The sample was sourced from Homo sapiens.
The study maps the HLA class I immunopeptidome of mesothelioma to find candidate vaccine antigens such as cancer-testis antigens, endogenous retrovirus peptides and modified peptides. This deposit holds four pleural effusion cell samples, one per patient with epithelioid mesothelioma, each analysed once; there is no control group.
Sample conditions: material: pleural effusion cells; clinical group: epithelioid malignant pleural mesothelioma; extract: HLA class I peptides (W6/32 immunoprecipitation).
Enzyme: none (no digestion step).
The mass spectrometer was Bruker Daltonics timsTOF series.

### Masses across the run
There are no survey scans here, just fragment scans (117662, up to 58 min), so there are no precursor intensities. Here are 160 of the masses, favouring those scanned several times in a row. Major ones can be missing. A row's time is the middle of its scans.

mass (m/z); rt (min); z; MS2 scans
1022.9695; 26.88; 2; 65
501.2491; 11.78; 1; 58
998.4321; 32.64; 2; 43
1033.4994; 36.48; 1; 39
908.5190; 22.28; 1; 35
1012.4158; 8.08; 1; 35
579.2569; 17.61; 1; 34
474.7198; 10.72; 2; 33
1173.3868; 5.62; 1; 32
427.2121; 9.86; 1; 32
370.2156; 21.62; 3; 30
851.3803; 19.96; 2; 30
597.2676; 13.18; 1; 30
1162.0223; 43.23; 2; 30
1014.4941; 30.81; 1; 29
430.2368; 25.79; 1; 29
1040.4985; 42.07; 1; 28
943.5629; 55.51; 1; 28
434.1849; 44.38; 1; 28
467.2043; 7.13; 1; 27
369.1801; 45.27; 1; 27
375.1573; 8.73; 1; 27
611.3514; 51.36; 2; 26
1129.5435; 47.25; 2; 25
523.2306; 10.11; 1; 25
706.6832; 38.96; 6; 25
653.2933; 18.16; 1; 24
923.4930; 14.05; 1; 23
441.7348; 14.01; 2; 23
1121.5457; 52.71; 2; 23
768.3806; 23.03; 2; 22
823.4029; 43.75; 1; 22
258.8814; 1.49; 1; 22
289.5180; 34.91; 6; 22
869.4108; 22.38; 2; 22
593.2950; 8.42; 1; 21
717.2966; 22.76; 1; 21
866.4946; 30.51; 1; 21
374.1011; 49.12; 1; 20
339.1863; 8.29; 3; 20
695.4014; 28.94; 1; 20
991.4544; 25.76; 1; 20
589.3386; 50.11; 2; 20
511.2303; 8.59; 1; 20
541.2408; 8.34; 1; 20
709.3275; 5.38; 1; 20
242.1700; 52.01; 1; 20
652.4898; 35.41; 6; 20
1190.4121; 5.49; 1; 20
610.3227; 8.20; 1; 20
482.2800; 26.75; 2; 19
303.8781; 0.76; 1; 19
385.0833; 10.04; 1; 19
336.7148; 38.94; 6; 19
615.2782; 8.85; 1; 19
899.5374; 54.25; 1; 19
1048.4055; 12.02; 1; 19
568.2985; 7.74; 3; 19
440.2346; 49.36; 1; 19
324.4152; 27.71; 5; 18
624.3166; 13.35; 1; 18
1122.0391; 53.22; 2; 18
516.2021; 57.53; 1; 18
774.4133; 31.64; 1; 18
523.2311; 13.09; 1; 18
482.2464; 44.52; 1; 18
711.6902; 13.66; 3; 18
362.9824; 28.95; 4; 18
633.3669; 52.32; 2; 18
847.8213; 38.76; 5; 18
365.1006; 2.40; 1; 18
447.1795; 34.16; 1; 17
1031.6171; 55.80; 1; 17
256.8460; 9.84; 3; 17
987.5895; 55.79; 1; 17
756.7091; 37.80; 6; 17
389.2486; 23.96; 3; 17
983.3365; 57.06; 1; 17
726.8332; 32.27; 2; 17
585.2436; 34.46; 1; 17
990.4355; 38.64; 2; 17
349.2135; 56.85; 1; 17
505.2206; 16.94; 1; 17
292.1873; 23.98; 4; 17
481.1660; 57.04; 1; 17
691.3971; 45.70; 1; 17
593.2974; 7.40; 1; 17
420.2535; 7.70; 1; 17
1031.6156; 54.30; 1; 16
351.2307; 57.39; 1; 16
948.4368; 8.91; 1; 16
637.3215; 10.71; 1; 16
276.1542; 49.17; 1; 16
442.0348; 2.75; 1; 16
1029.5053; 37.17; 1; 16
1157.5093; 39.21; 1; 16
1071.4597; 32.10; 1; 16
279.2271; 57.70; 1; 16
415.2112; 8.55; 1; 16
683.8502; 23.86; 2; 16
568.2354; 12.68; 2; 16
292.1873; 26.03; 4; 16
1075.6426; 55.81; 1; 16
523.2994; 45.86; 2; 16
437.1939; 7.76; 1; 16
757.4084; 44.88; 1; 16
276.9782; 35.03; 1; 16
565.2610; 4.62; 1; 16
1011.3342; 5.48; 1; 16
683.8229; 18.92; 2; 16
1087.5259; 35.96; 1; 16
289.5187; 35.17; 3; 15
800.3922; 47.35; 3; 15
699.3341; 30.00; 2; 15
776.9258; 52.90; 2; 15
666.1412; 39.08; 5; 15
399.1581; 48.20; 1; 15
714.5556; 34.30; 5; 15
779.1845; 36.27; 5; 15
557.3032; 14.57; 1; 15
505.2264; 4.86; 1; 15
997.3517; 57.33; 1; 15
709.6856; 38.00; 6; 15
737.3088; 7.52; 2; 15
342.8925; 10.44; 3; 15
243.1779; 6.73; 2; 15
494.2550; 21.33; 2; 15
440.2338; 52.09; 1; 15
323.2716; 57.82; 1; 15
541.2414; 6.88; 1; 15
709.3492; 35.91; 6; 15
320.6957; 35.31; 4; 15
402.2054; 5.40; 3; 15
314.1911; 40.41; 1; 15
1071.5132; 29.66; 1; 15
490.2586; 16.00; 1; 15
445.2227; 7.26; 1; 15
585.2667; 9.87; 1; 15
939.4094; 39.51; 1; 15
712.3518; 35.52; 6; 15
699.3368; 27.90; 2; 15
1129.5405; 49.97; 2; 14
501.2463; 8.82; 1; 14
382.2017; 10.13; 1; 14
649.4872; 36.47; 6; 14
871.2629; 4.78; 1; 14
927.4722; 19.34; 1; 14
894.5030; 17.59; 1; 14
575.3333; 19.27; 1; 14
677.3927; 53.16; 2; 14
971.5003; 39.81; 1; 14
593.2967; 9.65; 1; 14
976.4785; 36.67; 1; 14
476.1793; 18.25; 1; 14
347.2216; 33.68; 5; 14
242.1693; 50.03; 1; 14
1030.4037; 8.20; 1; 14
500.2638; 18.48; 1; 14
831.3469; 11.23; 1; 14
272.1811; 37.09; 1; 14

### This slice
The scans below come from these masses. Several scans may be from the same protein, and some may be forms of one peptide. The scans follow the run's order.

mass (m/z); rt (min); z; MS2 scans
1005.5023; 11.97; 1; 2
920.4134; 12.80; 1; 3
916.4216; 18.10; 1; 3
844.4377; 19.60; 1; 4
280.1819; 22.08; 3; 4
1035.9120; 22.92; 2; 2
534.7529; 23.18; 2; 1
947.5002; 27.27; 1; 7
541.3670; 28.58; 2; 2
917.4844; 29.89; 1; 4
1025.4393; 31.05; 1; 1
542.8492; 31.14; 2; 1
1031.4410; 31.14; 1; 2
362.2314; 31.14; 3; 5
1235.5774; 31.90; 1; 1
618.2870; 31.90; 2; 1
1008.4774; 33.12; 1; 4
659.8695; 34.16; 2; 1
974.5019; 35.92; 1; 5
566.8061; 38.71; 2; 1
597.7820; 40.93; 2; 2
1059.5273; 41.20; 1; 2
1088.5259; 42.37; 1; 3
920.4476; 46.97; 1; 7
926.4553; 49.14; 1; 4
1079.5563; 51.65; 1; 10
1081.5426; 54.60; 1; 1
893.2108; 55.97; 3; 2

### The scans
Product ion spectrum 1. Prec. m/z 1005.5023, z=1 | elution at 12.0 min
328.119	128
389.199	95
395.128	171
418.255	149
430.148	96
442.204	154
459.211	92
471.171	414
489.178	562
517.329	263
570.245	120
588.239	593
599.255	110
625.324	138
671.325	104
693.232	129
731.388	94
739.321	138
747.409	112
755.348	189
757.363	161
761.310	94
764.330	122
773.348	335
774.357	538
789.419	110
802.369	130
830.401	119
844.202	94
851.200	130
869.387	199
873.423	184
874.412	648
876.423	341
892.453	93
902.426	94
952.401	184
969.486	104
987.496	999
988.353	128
Labelled peaks: 418.255: y4; 471.171: b4-H2O; 489.178: b4; 517.329: y5; 570.245: b5-H2O; 588.239: b5; 747.409: y7; 755.348: b7-H2O; 773.348: b7; 874.412: b8; 876.423: y8; 987.496: precursor-H2O
Match: EETEVKGTL
Certainty: almost certain, 99%
Also possible: none found

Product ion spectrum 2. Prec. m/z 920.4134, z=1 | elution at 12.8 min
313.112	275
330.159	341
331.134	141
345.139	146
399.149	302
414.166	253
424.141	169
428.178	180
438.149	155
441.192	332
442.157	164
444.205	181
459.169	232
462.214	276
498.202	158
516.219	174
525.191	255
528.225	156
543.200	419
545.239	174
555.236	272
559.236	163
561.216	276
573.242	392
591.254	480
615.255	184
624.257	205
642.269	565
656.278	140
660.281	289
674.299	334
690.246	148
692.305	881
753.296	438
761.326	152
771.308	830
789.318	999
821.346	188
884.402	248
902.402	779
Labelled peaks: 330.159: b3; 345.139: int(TEGG); 441.192: b4-H2O; 444.205: y5-H2O; 462.214: y5; 498.202: b5-H2O; 516.219: b5; 555.236: b6-H2O; 573.242: b6; 591.254: y6; 642.269: b7-H2O; 660.281: b7; 674.299: y7-H2O; 692.305: y7; 761.326: a8; 771.308: b8-H2O; 789.318: b8; 821.346: y8; 902.402: precursor-H2O
Match: VETEGGSEL
Certainty: almost certain, 98%
Also possible: none found

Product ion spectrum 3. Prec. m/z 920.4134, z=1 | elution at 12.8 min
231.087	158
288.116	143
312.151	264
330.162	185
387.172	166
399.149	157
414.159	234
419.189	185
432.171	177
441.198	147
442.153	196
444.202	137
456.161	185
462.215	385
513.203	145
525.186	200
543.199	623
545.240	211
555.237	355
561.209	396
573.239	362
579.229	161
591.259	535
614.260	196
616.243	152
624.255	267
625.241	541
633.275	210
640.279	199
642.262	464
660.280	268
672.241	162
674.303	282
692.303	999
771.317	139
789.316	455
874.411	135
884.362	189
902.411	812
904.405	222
Same precursor as scan 2 and at about the same time. Shared peaks include that scan's b3, b6, b7, b8, y5, y6 and y7.
Labelled peaks: 288.116: int(TEG); 330.162: b3; 441.198: b4-H2O; 444.202: y5-H2O; 462.215: y5; 555.237: b6-H2O; 573.239: b6; 591.259: y6; 642.262: b7-H2O; 660.280: b7; 674.303: y7-H2O; 692.303: y7; 771.317: b8-H2O; 789.316: b8; 902.411: precursor-H2O
Match: VETEGGSEL
Certainty: highly likely, 90%
Also possible: VETAGDSEL [less likely, 10%]
More than one sequence is compatible with the scan.

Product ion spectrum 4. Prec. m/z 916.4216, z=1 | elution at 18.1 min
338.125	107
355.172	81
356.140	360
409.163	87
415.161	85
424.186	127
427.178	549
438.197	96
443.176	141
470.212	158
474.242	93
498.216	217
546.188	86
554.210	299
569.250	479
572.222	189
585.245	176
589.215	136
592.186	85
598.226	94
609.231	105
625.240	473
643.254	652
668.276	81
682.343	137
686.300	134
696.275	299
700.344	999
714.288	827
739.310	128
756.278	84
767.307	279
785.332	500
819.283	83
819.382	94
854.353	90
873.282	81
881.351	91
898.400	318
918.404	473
Labelled peaks: 356.140: int(EPE); 427.178: int(PEEA); 443.176: b4; 474.242: y5; 498.216: int(PEEAA); 554.210: b5-H2O; 569.250: int(PEEAAA); 572.222: b5; 625.240: b6-H2O; 643.254: b6; 682.343: y7-H2O; 686.300: a7; 696.275: b7-H2O; 700.344: y7; 714.288: b7; 767.307: b8-H2O; 785.332: b8; 898.400: precursor-H2O
Match: SEPEEAAAL
Certainty: almost certain, 99%
Also possible: none found

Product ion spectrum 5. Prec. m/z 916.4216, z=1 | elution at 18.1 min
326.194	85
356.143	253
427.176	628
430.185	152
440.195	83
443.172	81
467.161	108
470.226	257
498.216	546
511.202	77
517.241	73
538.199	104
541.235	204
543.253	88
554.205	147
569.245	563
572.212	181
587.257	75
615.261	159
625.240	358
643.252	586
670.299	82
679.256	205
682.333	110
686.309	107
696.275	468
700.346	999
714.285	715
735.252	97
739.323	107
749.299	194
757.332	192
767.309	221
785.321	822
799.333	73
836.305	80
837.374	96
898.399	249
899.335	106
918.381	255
The same precursor as scan 4 and at about the same time. Shared peaks include scan 4's b4, b5, b6, b7, b8 and y7.
Labelled peaks: 356.143: int(EPE); 427.176: int(PEEA); 443.172: b4; 498.216: int(PEEAA); 554.205: b5-H2O; 569.245: int(PEEAAA); 572.212: b5; 615.261: a6; 625.240: b6-H2O; 643.252: b6; 682.333: y7-H2O; 696.275: b7-H2O; 700.346: y7; 714.285: b7; 757.332: a8; 767.309: b8-H2O; 785.321: b8; 898.399: precursor-H2O
Match: SEPEEAAAL
Certainty: almost certain, 99%
Also possible: none found

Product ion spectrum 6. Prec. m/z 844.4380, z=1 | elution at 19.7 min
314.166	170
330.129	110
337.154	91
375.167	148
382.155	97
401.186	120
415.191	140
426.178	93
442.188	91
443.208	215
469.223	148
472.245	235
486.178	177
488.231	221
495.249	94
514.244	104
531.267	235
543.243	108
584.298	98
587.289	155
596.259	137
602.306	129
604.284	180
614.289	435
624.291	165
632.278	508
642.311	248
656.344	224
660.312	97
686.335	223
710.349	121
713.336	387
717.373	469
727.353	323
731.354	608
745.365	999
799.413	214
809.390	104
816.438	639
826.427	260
Labelled peaks: 314.166: b3; 330.129: int(EAE); 443.208: b4; 514.244: b5; 531.267: y5; 584.298: y6-H2O; 602.306: y6; 624.291: b6-H2O; 713.336: b7; 731.354: y7; 826.427: precursor-H2O
Match: LEAEAQAL
Certainty: highly likely, 95%
Also possible: none found

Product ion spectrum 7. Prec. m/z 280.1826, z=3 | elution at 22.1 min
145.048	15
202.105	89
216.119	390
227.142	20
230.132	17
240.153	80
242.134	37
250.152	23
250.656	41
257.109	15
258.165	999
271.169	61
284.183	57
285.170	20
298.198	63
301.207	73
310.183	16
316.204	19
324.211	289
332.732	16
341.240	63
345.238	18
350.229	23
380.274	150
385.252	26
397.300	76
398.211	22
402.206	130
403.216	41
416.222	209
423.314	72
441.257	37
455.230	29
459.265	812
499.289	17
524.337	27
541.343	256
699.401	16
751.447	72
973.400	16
Labelled peaks: none made
Match: none found

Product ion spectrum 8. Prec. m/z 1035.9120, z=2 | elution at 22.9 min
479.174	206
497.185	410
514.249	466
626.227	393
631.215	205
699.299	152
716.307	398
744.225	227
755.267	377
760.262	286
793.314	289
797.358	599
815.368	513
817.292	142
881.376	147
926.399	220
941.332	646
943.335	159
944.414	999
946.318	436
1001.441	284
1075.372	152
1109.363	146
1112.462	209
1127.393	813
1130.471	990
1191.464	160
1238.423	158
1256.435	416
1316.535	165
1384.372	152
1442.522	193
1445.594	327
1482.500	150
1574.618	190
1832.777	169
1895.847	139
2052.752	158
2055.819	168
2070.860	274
Labelled peaks: none made
Match: none found

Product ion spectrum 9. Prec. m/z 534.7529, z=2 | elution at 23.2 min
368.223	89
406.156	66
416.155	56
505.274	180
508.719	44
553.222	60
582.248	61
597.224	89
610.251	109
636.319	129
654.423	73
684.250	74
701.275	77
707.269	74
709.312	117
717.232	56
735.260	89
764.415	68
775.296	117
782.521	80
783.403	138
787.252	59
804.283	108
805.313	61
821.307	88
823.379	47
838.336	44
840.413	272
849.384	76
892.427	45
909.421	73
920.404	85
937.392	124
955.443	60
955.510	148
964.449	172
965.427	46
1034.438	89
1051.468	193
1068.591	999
Labelled peaks: 368.223: y3; 406.156: int(MHH); 416.155: b4-NH3; 505.274: y4; 553.222: int(FMHH); 636.319: y5; 684.250: b6-NH3; 701.275: b6; 783.403: y6; 821.307: b7-NH3; 838.336: b7; 840.413: y7; 920.404: b8-NH3; 937.392: b8
Match: NNGFMHHVL
Certainty: almost certain, 99%
Also possible: none found

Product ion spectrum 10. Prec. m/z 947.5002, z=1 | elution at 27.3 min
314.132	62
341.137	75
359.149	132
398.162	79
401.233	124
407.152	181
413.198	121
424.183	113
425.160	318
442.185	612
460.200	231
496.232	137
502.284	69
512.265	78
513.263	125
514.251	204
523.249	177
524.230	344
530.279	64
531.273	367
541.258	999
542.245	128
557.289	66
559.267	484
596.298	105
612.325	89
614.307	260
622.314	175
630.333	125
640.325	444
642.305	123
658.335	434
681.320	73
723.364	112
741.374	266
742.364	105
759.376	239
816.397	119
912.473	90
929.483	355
Labelled peaks: 359.149: b3; 401.233: int(TTVV); 442.185: b4-H2O; 460.200: b4; 531.273: a5; 541.258: b5-H2O; 542.245: b5-NH3; 559.267: b5; 630.333: a6; 640.325: b6-H2O; 658.335: b6; 741.374: b7-H2O; 742.364: b7-NH3; 759.376: b7; 816.397: b8; 929.483: precursor-H2O
Match: QETTVVTGL
Certainty: almost certain, 99%
Also possible: none found

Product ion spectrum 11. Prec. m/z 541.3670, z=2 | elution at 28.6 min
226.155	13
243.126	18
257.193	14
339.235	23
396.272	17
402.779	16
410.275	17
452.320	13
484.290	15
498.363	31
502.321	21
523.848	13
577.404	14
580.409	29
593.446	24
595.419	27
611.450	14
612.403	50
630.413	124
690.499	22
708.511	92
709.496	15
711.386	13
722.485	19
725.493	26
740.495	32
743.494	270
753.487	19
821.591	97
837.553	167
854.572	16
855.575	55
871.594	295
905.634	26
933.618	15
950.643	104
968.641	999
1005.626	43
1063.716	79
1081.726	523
Labelled peaks: 226.155: int(PK); 243.126: y2-H2O; 257.193: int(KK); 339.235: b3; 402.779: b7-NH3^2; 452.320: b4; 502.321: y4; 580.409: b5; 595.419: int(PKLKK); 612.403: y5-H2O; 630.413: y5; 690.499: b6-H2O; 708.511: b6; 725.493: y6-H2O; 743.494: y6; 821.591: b7; 854.572: y7-NH3; 871.594: y7; 933.618: b8-NH3; 950.643: b8; 968.641: y8; 1081.726: precursor
Match: LPKLKKLEL
Certainty: almost certain, 99%
Also possible: none found

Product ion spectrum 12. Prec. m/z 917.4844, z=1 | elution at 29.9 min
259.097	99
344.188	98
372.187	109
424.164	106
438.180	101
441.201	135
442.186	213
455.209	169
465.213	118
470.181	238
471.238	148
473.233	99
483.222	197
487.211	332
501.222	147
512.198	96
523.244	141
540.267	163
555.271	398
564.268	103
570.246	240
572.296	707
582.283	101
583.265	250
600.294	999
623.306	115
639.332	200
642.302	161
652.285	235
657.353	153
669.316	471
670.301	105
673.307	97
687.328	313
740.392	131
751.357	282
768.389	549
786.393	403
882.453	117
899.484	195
Labelled peaks: 372.187: int(SGNI); 470.181: b5-NH3; 487.211: b5; 572.296: a6; 582.283: b6-H2O; 583.265: b6-NH3; 600.294: b6; 669.316: b7-H2O; 670.301: b7-NH3; 687.328: b7; 768.389: b8-H2O; 786.393: b8; 899.484: precursor-H2O
Match: VESGNISVL
Certainty: highly likely, 95%
Also possible: none found

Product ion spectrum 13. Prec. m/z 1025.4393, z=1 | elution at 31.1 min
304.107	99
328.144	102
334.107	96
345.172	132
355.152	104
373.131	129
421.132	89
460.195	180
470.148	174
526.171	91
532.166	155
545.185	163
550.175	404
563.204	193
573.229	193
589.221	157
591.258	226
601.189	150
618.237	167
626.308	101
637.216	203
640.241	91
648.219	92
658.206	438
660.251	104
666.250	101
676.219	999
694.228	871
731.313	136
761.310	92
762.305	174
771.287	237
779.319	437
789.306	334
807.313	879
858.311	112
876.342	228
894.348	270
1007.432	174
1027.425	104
Labelled peaks: 304.107: b3; 334.107: int(SMD); 345.172: int(SGIS); 421.132: int(SMDS); 532.166: b5-H2O; 550.175: b5; 637.216: b6; 676.219: b7-H2O; 694.228: b7; 779.319: a8; 789.306: b8-H2O; 807.313: b8; 876.342: b9-H2O; 894.348: b9; 1007.432: precursor-H2O
Match: SESMDSGISL
Certainty: almost certain, 99%
Also possible: none found

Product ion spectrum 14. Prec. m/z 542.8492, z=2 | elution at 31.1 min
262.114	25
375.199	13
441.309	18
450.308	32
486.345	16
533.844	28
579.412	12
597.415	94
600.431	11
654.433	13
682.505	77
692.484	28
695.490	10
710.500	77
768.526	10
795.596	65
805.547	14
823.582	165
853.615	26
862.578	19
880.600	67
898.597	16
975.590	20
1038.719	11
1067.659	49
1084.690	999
Labelled peaks: 262.114: y2; 375.199: y3; 441.309: int(LAKK); 533.844: precursor-H2O^2; 597.415: b5; 682.505: a6; 692.484: b6-H2O; 710.500: b6; 795.596: a7; 823.582: b7; 880.600: b8; 1084.690: precursor
Match: RLAKKLLGW
Certainty: almost certain, 99%
Also possible: none found

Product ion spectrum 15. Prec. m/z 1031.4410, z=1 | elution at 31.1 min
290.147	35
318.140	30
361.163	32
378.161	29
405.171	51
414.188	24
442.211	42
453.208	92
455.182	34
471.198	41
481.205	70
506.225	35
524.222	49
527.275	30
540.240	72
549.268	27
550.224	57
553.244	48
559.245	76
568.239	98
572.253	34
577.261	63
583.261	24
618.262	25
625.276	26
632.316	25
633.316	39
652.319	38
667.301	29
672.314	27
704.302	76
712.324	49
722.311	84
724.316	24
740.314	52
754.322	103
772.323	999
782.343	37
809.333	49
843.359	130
Labelled peaks: 318.140: int(PGY); 414.188: b5; 455.182: y3; 481.205: int(PGYY); 549.268: a6; 559.245: b6-H2O; 568.239: int(PGYYS); 577.261: b6; 618.262: y4; 712.324: a7; 722.311: b7-H2O; 740.314: b7; 754.322: y6-H2O; 772.323: y6; 809.333: b8-H2O; 843.359: y7
Match: STAPGYYSW
Certainty: almost certain, 99%
Also possible: none found

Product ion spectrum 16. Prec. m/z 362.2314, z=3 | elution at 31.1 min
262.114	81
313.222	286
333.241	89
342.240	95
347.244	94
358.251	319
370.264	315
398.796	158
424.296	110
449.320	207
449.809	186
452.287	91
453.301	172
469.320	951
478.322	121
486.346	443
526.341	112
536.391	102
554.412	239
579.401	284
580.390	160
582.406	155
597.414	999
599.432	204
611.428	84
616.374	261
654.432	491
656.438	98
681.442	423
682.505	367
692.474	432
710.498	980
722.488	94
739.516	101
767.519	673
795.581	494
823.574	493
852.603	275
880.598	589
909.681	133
Same neutral mass as scan 14, at another charge and at about the same time. The peaks in common include scan 14's b5, b6, b7, b8 and y2.
Labelled peaks: 262.114: y2; 313.222: int(LAK); 347.244: b6-NH3^2; 452.287: b4-NH3; 469.320: b4; 579.401: b5-H2O; 580.390: b5-NH3; 597.414: b5; 616.374: y5; 682.505: a6; 692.474: b6-H2O; 710.498: b6; 795.581: a7; 823.574: b7; 852.603: a8; 880.598: b8
Match: RLAKKLLGW
Certainty: highly likely, 90%
Also possible: none found

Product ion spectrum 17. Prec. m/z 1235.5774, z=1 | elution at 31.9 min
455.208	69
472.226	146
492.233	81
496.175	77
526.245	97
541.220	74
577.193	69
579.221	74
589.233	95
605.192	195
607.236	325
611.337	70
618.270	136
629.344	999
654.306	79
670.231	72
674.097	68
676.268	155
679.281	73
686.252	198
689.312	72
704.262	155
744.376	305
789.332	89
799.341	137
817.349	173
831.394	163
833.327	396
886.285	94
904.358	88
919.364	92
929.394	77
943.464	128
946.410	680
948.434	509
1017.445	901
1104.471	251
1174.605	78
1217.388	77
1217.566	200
Labelled peaks: 455.208: int(DPEI); 589.233: b5-H2O; 607.236: b5; 611.337: y6-H2O; 629.344: y6; 744.376: y7; 833.327: b7; 929.394: b8-NH3; 943.464: y9; 946.410: b8; 1017.445: b9; 1104.471: b10; 1217.566: precursor-H2O
Match: YEAQDPEIASL
Certainty: almost certain, 99%
Also possible: none found

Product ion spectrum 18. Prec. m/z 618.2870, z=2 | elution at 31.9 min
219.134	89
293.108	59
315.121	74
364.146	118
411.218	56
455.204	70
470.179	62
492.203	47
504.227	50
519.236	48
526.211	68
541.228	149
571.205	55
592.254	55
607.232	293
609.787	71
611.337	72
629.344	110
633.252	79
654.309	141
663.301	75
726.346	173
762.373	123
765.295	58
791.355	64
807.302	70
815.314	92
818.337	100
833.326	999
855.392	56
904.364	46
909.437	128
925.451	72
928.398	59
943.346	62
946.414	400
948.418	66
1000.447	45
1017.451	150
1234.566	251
Same neutral mass as scan 17, in a different charge state and at about the same time. Shared peaks include that scan's b5, b7, b8, b9 and y6.
Labelled peaks: 219.134: y2; 293.108: b2; 364.146: b3; 411.218: int(PEIA); 455.204: int(DPEI); 470.179: int(QDPE); 492.203: b4; 607.232: b5; 609.787: precursor-NH3^2; 611.337: y6-H2O; 629.344: y6; 726.346: y7-H2O; 815.314: b7-H2O; 833.326: b7; 855.392: y8-NH3; 925.451: y9-H2O; 928.398: b8-H2O; 946.414: b8; 1000.447: b9-NH3; 1017.451: b9
Match: YEAQDPEIASL
Certainty: almost certain, 99%
Also possible: none found

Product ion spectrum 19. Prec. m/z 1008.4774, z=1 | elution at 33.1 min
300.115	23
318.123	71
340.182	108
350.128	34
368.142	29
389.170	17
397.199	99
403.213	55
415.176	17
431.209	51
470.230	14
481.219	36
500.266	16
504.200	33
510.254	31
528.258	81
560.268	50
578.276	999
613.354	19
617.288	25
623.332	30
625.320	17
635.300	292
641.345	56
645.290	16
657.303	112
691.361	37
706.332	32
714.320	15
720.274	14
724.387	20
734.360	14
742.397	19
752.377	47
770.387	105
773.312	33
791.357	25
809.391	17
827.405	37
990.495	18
Labelled peaks: 318.123: b3; 340.182: int(PLE); 350.128: y3-H2O; 368.142: y3; 397.199: int(PLEG); 403.213: a4; 431.209: b4; 481.219: y4; 500.266: a5; 510.254: b5-H2O; 528.258: b5; 560.268: y5-H2O; 578.276: y5; 613.354: a6; 623.332: b6-H2O; 641.345: b6; 691.361: y6; 742.397: a7; 752.377: b7-H2O; 770.387: b7; 809.391: b8-H2O; 827.405: b8
Match: TTDIPLEGY
Certainty: almost certain, 99%
Also possible: none found

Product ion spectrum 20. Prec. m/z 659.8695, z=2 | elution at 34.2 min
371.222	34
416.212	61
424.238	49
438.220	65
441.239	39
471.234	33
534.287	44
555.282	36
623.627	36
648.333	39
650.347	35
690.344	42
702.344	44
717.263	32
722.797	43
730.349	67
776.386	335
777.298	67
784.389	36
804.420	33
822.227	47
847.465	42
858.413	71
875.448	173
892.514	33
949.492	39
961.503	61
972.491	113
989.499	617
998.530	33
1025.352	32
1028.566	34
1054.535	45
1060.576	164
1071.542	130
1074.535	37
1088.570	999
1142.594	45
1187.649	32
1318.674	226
Labelled peaks: 371.222: b3; 438.220: b7^2; 441.239: int(QVNV); 534.287: b4; 648.333: b5; 776.386: b6; 847.465: a7; 858.413: b7-NH3; 875.448: b7; 961.503: a8; 972.491: b8-NH3; 989.499: b8; 1060.576: a9; 1071.542: b9-NH3; 1088.570: b9; 1187.649: b10
Match: KEIYNQVNVVL
Certainty: almost certain, 99%
Also possible: none found

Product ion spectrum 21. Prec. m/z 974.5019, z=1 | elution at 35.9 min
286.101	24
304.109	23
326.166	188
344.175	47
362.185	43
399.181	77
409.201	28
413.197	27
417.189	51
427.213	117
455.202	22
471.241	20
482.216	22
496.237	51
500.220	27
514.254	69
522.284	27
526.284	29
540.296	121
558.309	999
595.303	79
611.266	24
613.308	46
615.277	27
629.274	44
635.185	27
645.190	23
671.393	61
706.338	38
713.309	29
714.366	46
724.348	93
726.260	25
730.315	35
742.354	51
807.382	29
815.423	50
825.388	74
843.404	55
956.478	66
Labelled peaks: 304.109: b3; 326.166: int(PVE); 344.175: y3-H2O; 362.185: y3; 399.181: b4-H2O; 417.189: b4; 427.213: int(ESLP); 496.237: b5-H2O; 514.254: b5; 540.296: y5-H2O; 558.309: y5; 595.303: b6-H2O; 613.308: b6; 671.393: y6; 714.366: a7; 724.348: b7-H2O; 742.354: b7; 825.388: b8-H2O; 843.404: b8; 956.478: precursor-H2O
Match: SESLPVETL
Certainty: almost certain, 99%
Also possible: none found

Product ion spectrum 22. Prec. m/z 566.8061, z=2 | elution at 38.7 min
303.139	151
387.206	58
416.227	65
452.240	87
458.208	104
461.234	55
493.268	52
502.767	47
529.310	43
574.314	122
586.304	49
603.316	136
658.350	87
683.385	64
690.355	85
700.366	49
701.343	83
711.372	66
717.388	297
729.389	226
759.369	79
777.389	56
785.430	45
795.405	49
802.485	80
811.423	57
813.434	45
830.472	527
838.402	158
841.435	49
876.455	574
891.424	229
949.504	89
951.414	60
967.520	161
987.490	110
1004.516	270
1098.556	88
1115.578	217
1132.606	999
Labelled peaks: 416.227: y3; 461.234: int(FAEI); 493.268: int(EILH); 529.310: y4; 658.350: y5; 700.366: b6-NH3; 711.372: y6-H2O; 717.388: b6; 729.389: y6; 802.485: a7; 830.472: b7; 876.455: y7; 987.490: y8-NH3; 1004.516: y8; 1132.606: precursor
Match: KQFAEILHF
Certainty: almost certain, 99%
Also possible: none found

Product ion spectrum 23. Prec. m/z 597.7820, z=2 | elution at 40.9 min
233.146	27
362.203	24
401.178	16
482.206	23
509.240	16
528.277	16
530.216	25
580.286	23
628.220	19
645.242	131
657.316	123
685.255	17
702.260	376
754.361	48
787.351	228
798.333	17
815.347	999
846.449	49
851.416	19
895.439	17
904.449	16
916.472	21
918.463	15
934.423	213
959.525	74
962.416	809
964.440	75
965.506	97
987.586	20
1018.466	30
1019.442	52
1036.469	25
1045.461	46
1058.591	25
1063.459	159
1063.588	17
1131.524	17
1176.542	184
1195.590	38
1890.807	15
Labelled peaks: 233.146: y2; 362.203: y3-H2O; 401.178: b3; 530.216: b4; 628.220: b5-NH3; 645.242: b5; 702.260: b6; 787.351: a7; 815.347: b7; 934.423: a8; 962.416: b8; 1045.461: b9-H2O; 1063.459: b9
Match: REDEDGLFTL
Certainty: almost certain, 99%
Also possible: none found

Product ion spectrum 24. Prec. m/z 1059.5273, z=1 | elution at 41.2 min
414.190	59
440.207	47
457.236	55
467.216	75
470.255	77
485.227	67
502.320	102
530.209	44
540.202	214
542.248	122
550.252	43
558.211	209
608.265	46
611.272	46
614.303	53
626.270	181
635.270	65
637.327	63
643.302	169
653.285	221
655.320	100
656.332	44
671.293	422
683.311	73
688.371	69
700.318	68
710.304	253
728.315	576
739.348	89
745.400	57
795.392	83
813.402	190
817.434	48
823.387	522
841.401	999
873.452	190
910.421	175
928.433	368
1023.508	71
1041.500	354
Labelled peaks: 502.320: y5; 530.209: a7; 540.202: b7-H2O; 558.211: b7; 643.302: a8; 653.285: b8-H2O; 671.293: b8; 688.371: y7; 700.318: a9; 710.304: b9-H2O; 728.315: b9; 745.400: y8; 813.402: a10; 823.387: b10-H2O; 841.401: b10; 873.452: y10; 910.421: b11-H2O; 928.433: b11; 1041.500: precursor-H2O
Match: GEGAGGELGISL
Certainty: almost certain, 99%
Also possible: none found

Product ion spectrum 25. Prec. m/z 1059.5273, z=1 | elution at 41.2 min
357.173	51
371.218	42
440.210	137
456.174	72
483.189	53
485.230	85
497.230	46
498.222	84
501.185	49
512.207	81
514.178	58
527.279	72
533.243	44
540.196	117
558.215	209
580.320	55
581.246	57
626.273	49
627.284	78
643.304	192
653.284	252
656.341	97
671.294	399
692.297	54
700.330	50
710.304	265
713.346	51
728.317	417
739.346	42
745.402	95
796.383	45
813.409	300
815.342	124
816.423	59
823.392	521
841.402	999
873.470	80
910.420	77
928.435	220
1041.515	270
Same precursor as scan 24 and at about the same time. Shared peaks include that scan's b7, b8, b9, b10, b11, y8 and y10.
Labelled peaks: 357.173: int(GGEL); 540.196: b7-H2O; 558.215: b7; 643.304: a8; 653.284: b8-H2O; 671.294: b8; 700.330: a9; 710.304: b9-H2O; 728.317: b9; 745.402: y8; 813.409: a10; 816.423: y9; 823.392: b10-H2O; 841.402: b10; 873.470: y10; 910.420: b11-H2O; 928.435: b11; 1041.515: precursor-H2O
Match: GEGAGGELGISL
Certainty: almost certain, 99%
Also possible: none found

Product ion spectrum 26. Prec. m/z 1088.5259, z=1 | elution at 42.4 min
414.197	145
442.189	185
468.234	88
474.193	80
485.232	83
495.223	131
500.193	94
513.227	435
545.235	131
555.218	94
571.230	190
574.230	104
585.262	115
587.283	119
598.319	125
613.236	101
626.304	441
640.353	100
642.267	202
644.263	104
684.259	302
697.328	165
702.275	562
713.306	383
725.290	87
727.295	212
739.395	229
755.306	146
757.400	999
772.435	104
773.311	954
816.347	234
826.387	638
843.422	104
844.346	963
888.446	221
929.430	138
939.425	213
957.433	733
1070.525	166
Labelled peaks: 442.189: int(PDSAA); 513.227: int(PDSAAA); 684.259: b7-H2O; 702.275: b7; 739.395: y8-H2O; 755.306: b8-H2O; 757.400: y8; 773.311: b8; 816.347: a9; 844.346: b9; 888.446: y9; 929.430: a10; 939.425: b10-H2O; 957.433: b10; 1070.525: precursor-H2O
Match: AEMPDSAAALL
Certainty: almost certain, 99%
Also possible: none found

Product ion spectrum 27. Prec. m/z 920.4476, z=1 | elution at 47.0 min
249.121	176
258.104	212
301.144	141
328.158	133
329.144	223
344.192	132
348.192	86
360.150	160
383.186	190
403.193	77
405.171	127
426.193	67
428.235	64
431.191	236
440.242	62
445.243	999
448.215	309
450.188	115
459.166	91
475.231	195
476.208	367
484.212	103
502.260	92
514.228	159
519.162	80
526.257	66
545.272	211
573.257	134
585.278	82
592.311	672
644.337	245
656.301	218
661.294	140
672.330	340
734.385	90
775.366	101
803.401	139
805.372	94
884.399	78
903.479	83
Labelled peaks: 249.121: y2; 258.104: b3; 301.144: a4; 329.144: b4; 344.192: int(FPV); 348.192: y3; 445.243: y4; 448.215: a5; 475.231: int(FPVM); 476.208: b5; 545.272: a6; 573.257: b6; 592.311: y5; 644.337: a7; 672.330: b7; 734.385: y7
Match: GEAAFPVMV
Certainty: almost certain, 99%
Also possible: none found

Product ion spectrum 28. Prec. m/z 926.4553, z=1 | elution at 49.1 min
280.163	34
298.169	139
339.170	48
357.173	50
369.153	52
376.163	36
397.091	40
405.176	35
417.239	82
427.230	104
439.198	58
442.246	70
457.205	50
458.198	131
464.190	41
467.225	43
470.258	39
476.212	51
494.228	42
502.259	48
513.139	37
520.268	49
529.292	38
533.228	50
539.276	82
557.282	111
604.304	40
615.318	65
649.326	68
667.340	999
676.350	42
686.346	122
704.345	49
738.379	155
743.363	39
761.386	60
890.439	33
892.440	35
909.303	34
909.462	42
Labelled peaks: 280.163: int(PIS-H2O); 298.169: int(PIS); 339.170: b4-H2O; 357.173: b4; 439.198: y4-H2O; 457.205: y4; 470.258: b5; 502.259: int(PISFG); 529.292: a6; 539.276: b6-H2O; 557.282: b6; 649.326: y6-H2O; 667.340: y6; 686.346: b7-H2O; 704.345: b7; 738.379: y7; 743.363: b8-H2O; 761.386: b8
Match: STAPISFGF
Certainty: almost certain, 99%
Also possible: none found

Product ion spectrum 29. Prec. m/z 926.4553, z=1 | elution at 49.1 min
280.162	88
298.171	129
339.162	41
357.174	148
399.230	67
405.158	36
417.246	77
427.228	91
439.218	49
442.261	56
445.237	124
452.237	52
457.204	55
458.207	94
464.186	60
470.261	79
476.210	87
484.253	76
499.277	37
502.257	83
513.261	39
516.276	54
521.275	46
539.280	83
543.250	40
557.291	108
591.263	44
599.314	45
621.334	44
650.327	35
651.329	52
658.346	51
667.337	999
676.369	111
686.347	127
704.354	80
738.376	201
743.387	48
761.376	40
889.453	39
The same precursor as scan 28 and at about the same time. Recurring here: scan 28's b4, b5, b6, b7, b8, y4, y6 and y7.
Labelled peaks: 280.162: int(PIS-H2O); 298.171: int(PIS); 339.162: b4-H2O; 357.174: b4; 442.261: a5; 445.237: int(PISF); 457.204: y4; 470.261: b5; 502.257: int(PISFG); 539.280: b6-H2O; 557.291: b6; 667.337: y6; 676.369: a7; 686.347: b7-H2O; 704.354: b7; 738.376: y7; 761.376: b8
Match: STAPISFGF
Certainty: almost certain, 99%
Also possible: none found

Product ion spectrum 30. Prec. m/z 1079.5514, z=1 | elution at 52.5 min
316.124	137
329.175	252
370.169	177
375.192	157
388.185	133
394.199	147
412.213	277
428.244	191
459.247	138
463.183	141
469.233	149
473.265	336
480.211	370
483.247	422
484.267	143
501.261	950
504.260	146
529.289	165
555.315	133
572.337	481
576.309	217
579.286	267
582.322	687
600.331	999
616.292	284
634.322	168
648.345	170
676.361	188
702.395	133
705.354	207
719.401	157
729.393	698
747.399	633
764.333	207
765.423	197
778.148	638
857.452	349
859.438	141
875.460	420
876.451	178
Labelled peaks: 329.175: int(ASGI); 370.169: b5-H2O; 388.185: b5; 473.265: a6; 480.211: y3; 483.247: b6-H2O; 501.261: b6; 572.337: a7; 579.286: y4; 582.322: b7-H2O; 600.331: b7; 719.401: a8; 729.393: b8-H2O; 747.399: b8; 857.452: b9-H2O; 875.460: b9; 876.451: b9 isotope
Match: ATASGIVFQW
Certainty: almost certain, 99%
Also possible: none found

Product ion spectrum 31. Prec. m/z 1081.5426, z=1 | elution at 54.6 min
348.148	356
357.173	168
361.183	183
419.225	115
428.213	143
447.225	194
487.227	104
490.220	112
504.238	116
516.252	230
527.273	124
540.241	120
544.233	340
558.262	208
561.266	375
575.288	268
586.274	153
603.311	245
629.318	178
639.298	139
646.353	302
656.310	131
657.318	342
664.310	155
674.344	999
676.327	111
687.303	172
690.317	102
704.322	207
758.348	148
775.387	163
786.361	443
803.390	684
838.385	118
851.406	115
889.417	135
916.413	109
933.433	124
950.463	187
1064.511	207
Labelled peaks: 348.148: b3; 357.173: int(NLE); 361.183: int(FVN); 419.225: a4; 447.225: b4; 504.238: int(NLEF); 544.233: b5-NH3; 561.266: b5; 646.353: a6; 657.318: b6-NH3; 674.344: b6; 775.387: a7; 786.361: b7-NH3; 803.390: b7; 933.433: b8-NH3; 950.463: b8; 1064.511: precursor-NH3
Match: AEFVNLEFL
Certainty: almost certain, 99%
Also possible: none found

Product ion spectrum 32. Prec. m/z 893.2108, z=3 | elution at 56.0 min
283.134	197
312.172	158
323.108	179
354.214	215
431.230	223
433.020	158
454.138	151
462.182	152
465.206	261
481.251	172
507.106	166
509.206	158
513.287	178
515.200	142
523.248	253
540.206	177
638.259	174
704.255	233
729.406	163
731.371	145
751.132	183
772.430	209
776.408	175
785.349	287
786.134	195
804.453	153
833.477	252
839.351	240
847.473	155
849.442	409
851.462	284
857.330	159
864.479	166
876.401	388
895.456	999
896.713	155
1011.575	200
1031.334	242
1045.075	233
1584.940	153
Labelled peaks: none made
Match: none found

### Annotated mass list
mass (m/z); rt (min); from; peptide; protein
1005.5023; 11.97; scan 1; EETEVKGTL; PBXIP1
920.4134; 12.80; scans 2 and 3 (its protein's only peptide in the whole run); VETEGGSEL; HNRNPUL1 (rests on one peptide)
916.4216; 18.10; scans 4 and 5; SEPEEAAAL; APEH
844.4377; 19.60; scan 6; LEAEAQAL; PBXIP1
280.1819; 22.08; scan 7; unknown; -
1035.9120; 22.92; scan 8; unknown; -
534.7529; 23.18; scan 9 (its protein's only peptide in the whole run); NNGFMHHVL; PREX1 (rests on one peptide)
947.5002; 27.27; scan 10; QETTVVTGL; PBXIP1
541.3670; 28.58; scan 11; LPKLKKLEL; ANP32B
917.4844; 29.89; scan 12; VESGNISVL; APEH
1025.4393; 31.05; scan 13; SESMDSGISL; CASP3
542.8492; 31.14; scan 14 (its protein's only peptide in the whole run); RLAKKLLGW; DHRSX (rests on one peptide)
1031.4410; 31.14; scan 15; STAPGYYSW; CASP3
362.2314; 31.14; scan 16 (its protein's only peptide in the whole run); RLAKKLLGW; DHRSX (rests on one peptide)
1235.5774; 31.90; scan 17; YEAQDPEIASL; C12orf57
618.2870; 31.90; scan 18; YEAQDPEIASL; C12orf57
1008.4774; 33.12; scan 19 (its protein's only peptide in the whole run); TTDIPLEGY; PREX1 (rests on one peptide)
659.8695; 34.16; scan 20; KEIYNQVNVVL; CYRIB
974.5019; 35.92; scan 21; SESLPVETL; PBXIP1
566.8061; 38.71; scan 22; KQFAEILHF; CYRIB
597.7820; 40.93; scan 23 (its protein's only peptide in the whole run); REDEDGLFTL; TIMD4 (rests on one peptide)
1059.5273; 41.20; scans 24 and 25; GEGAGGELGISL; PBXIP1
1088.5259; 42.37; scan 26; AEMPDSAAALL; GSDME
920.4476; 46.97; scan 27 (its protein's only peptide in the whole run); GEAAFPVMV; TCAF2 (rests on one peptide)
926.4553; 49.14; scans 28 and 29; STAPISFGF; GPKOW
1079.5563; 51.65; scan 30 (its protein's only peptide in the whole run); ATASGIVFQW; SERGEF (rests on one peptide)
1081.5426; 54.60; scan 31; AEFVNLEFL; ANP32B
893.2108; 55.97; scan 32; unknown; -

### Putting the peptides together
- Scans 1, 6, 10, 21, 24 and 25: 5 peptides of Pre-B-cell leukemia transcription factor-interacting protein 1 (PBXIP1, Q96AQ6). These scans cover residues 16-24, 76-84, 106-114, 184-195 and 387-394 of its 731 residues.
- Scans 4, 5 and 12: 2 peptides of Acylamino-acid-releasing enzyme (APEH, P13798). These scans cover residues 8-16 and 229-237 of its 732 residues.
- Scans 9 and 19: 2 peptides of Phosphatidylinositol 3,4,5-trisphosphate-dependent Rac exchanger 1 protein (PREX1, Q8TCU6). These scans cover residues 183-191 and 573-581 of its 1659 residues.
- Scans 11 and 31: 2 peptides of Acidic leucine-rich nuclear phosphoprotein 32 family member B (ANP32B, Q92688). These scans cover residues 39-47 and 63-71 of its 251 residues.
- Scans 13 and 15: 2 peptides of Caspase-3 (CASP3, P42574). These scans cover residues 24-33 and 198-206 of its 277 residues.
- Scans 20 and 22: 2 peptides of CYFIP-related Rac1 interactor B (CYRIB, Q9NUQ9). These scans cover residues 33-43 and 130-138 of its 324 residues.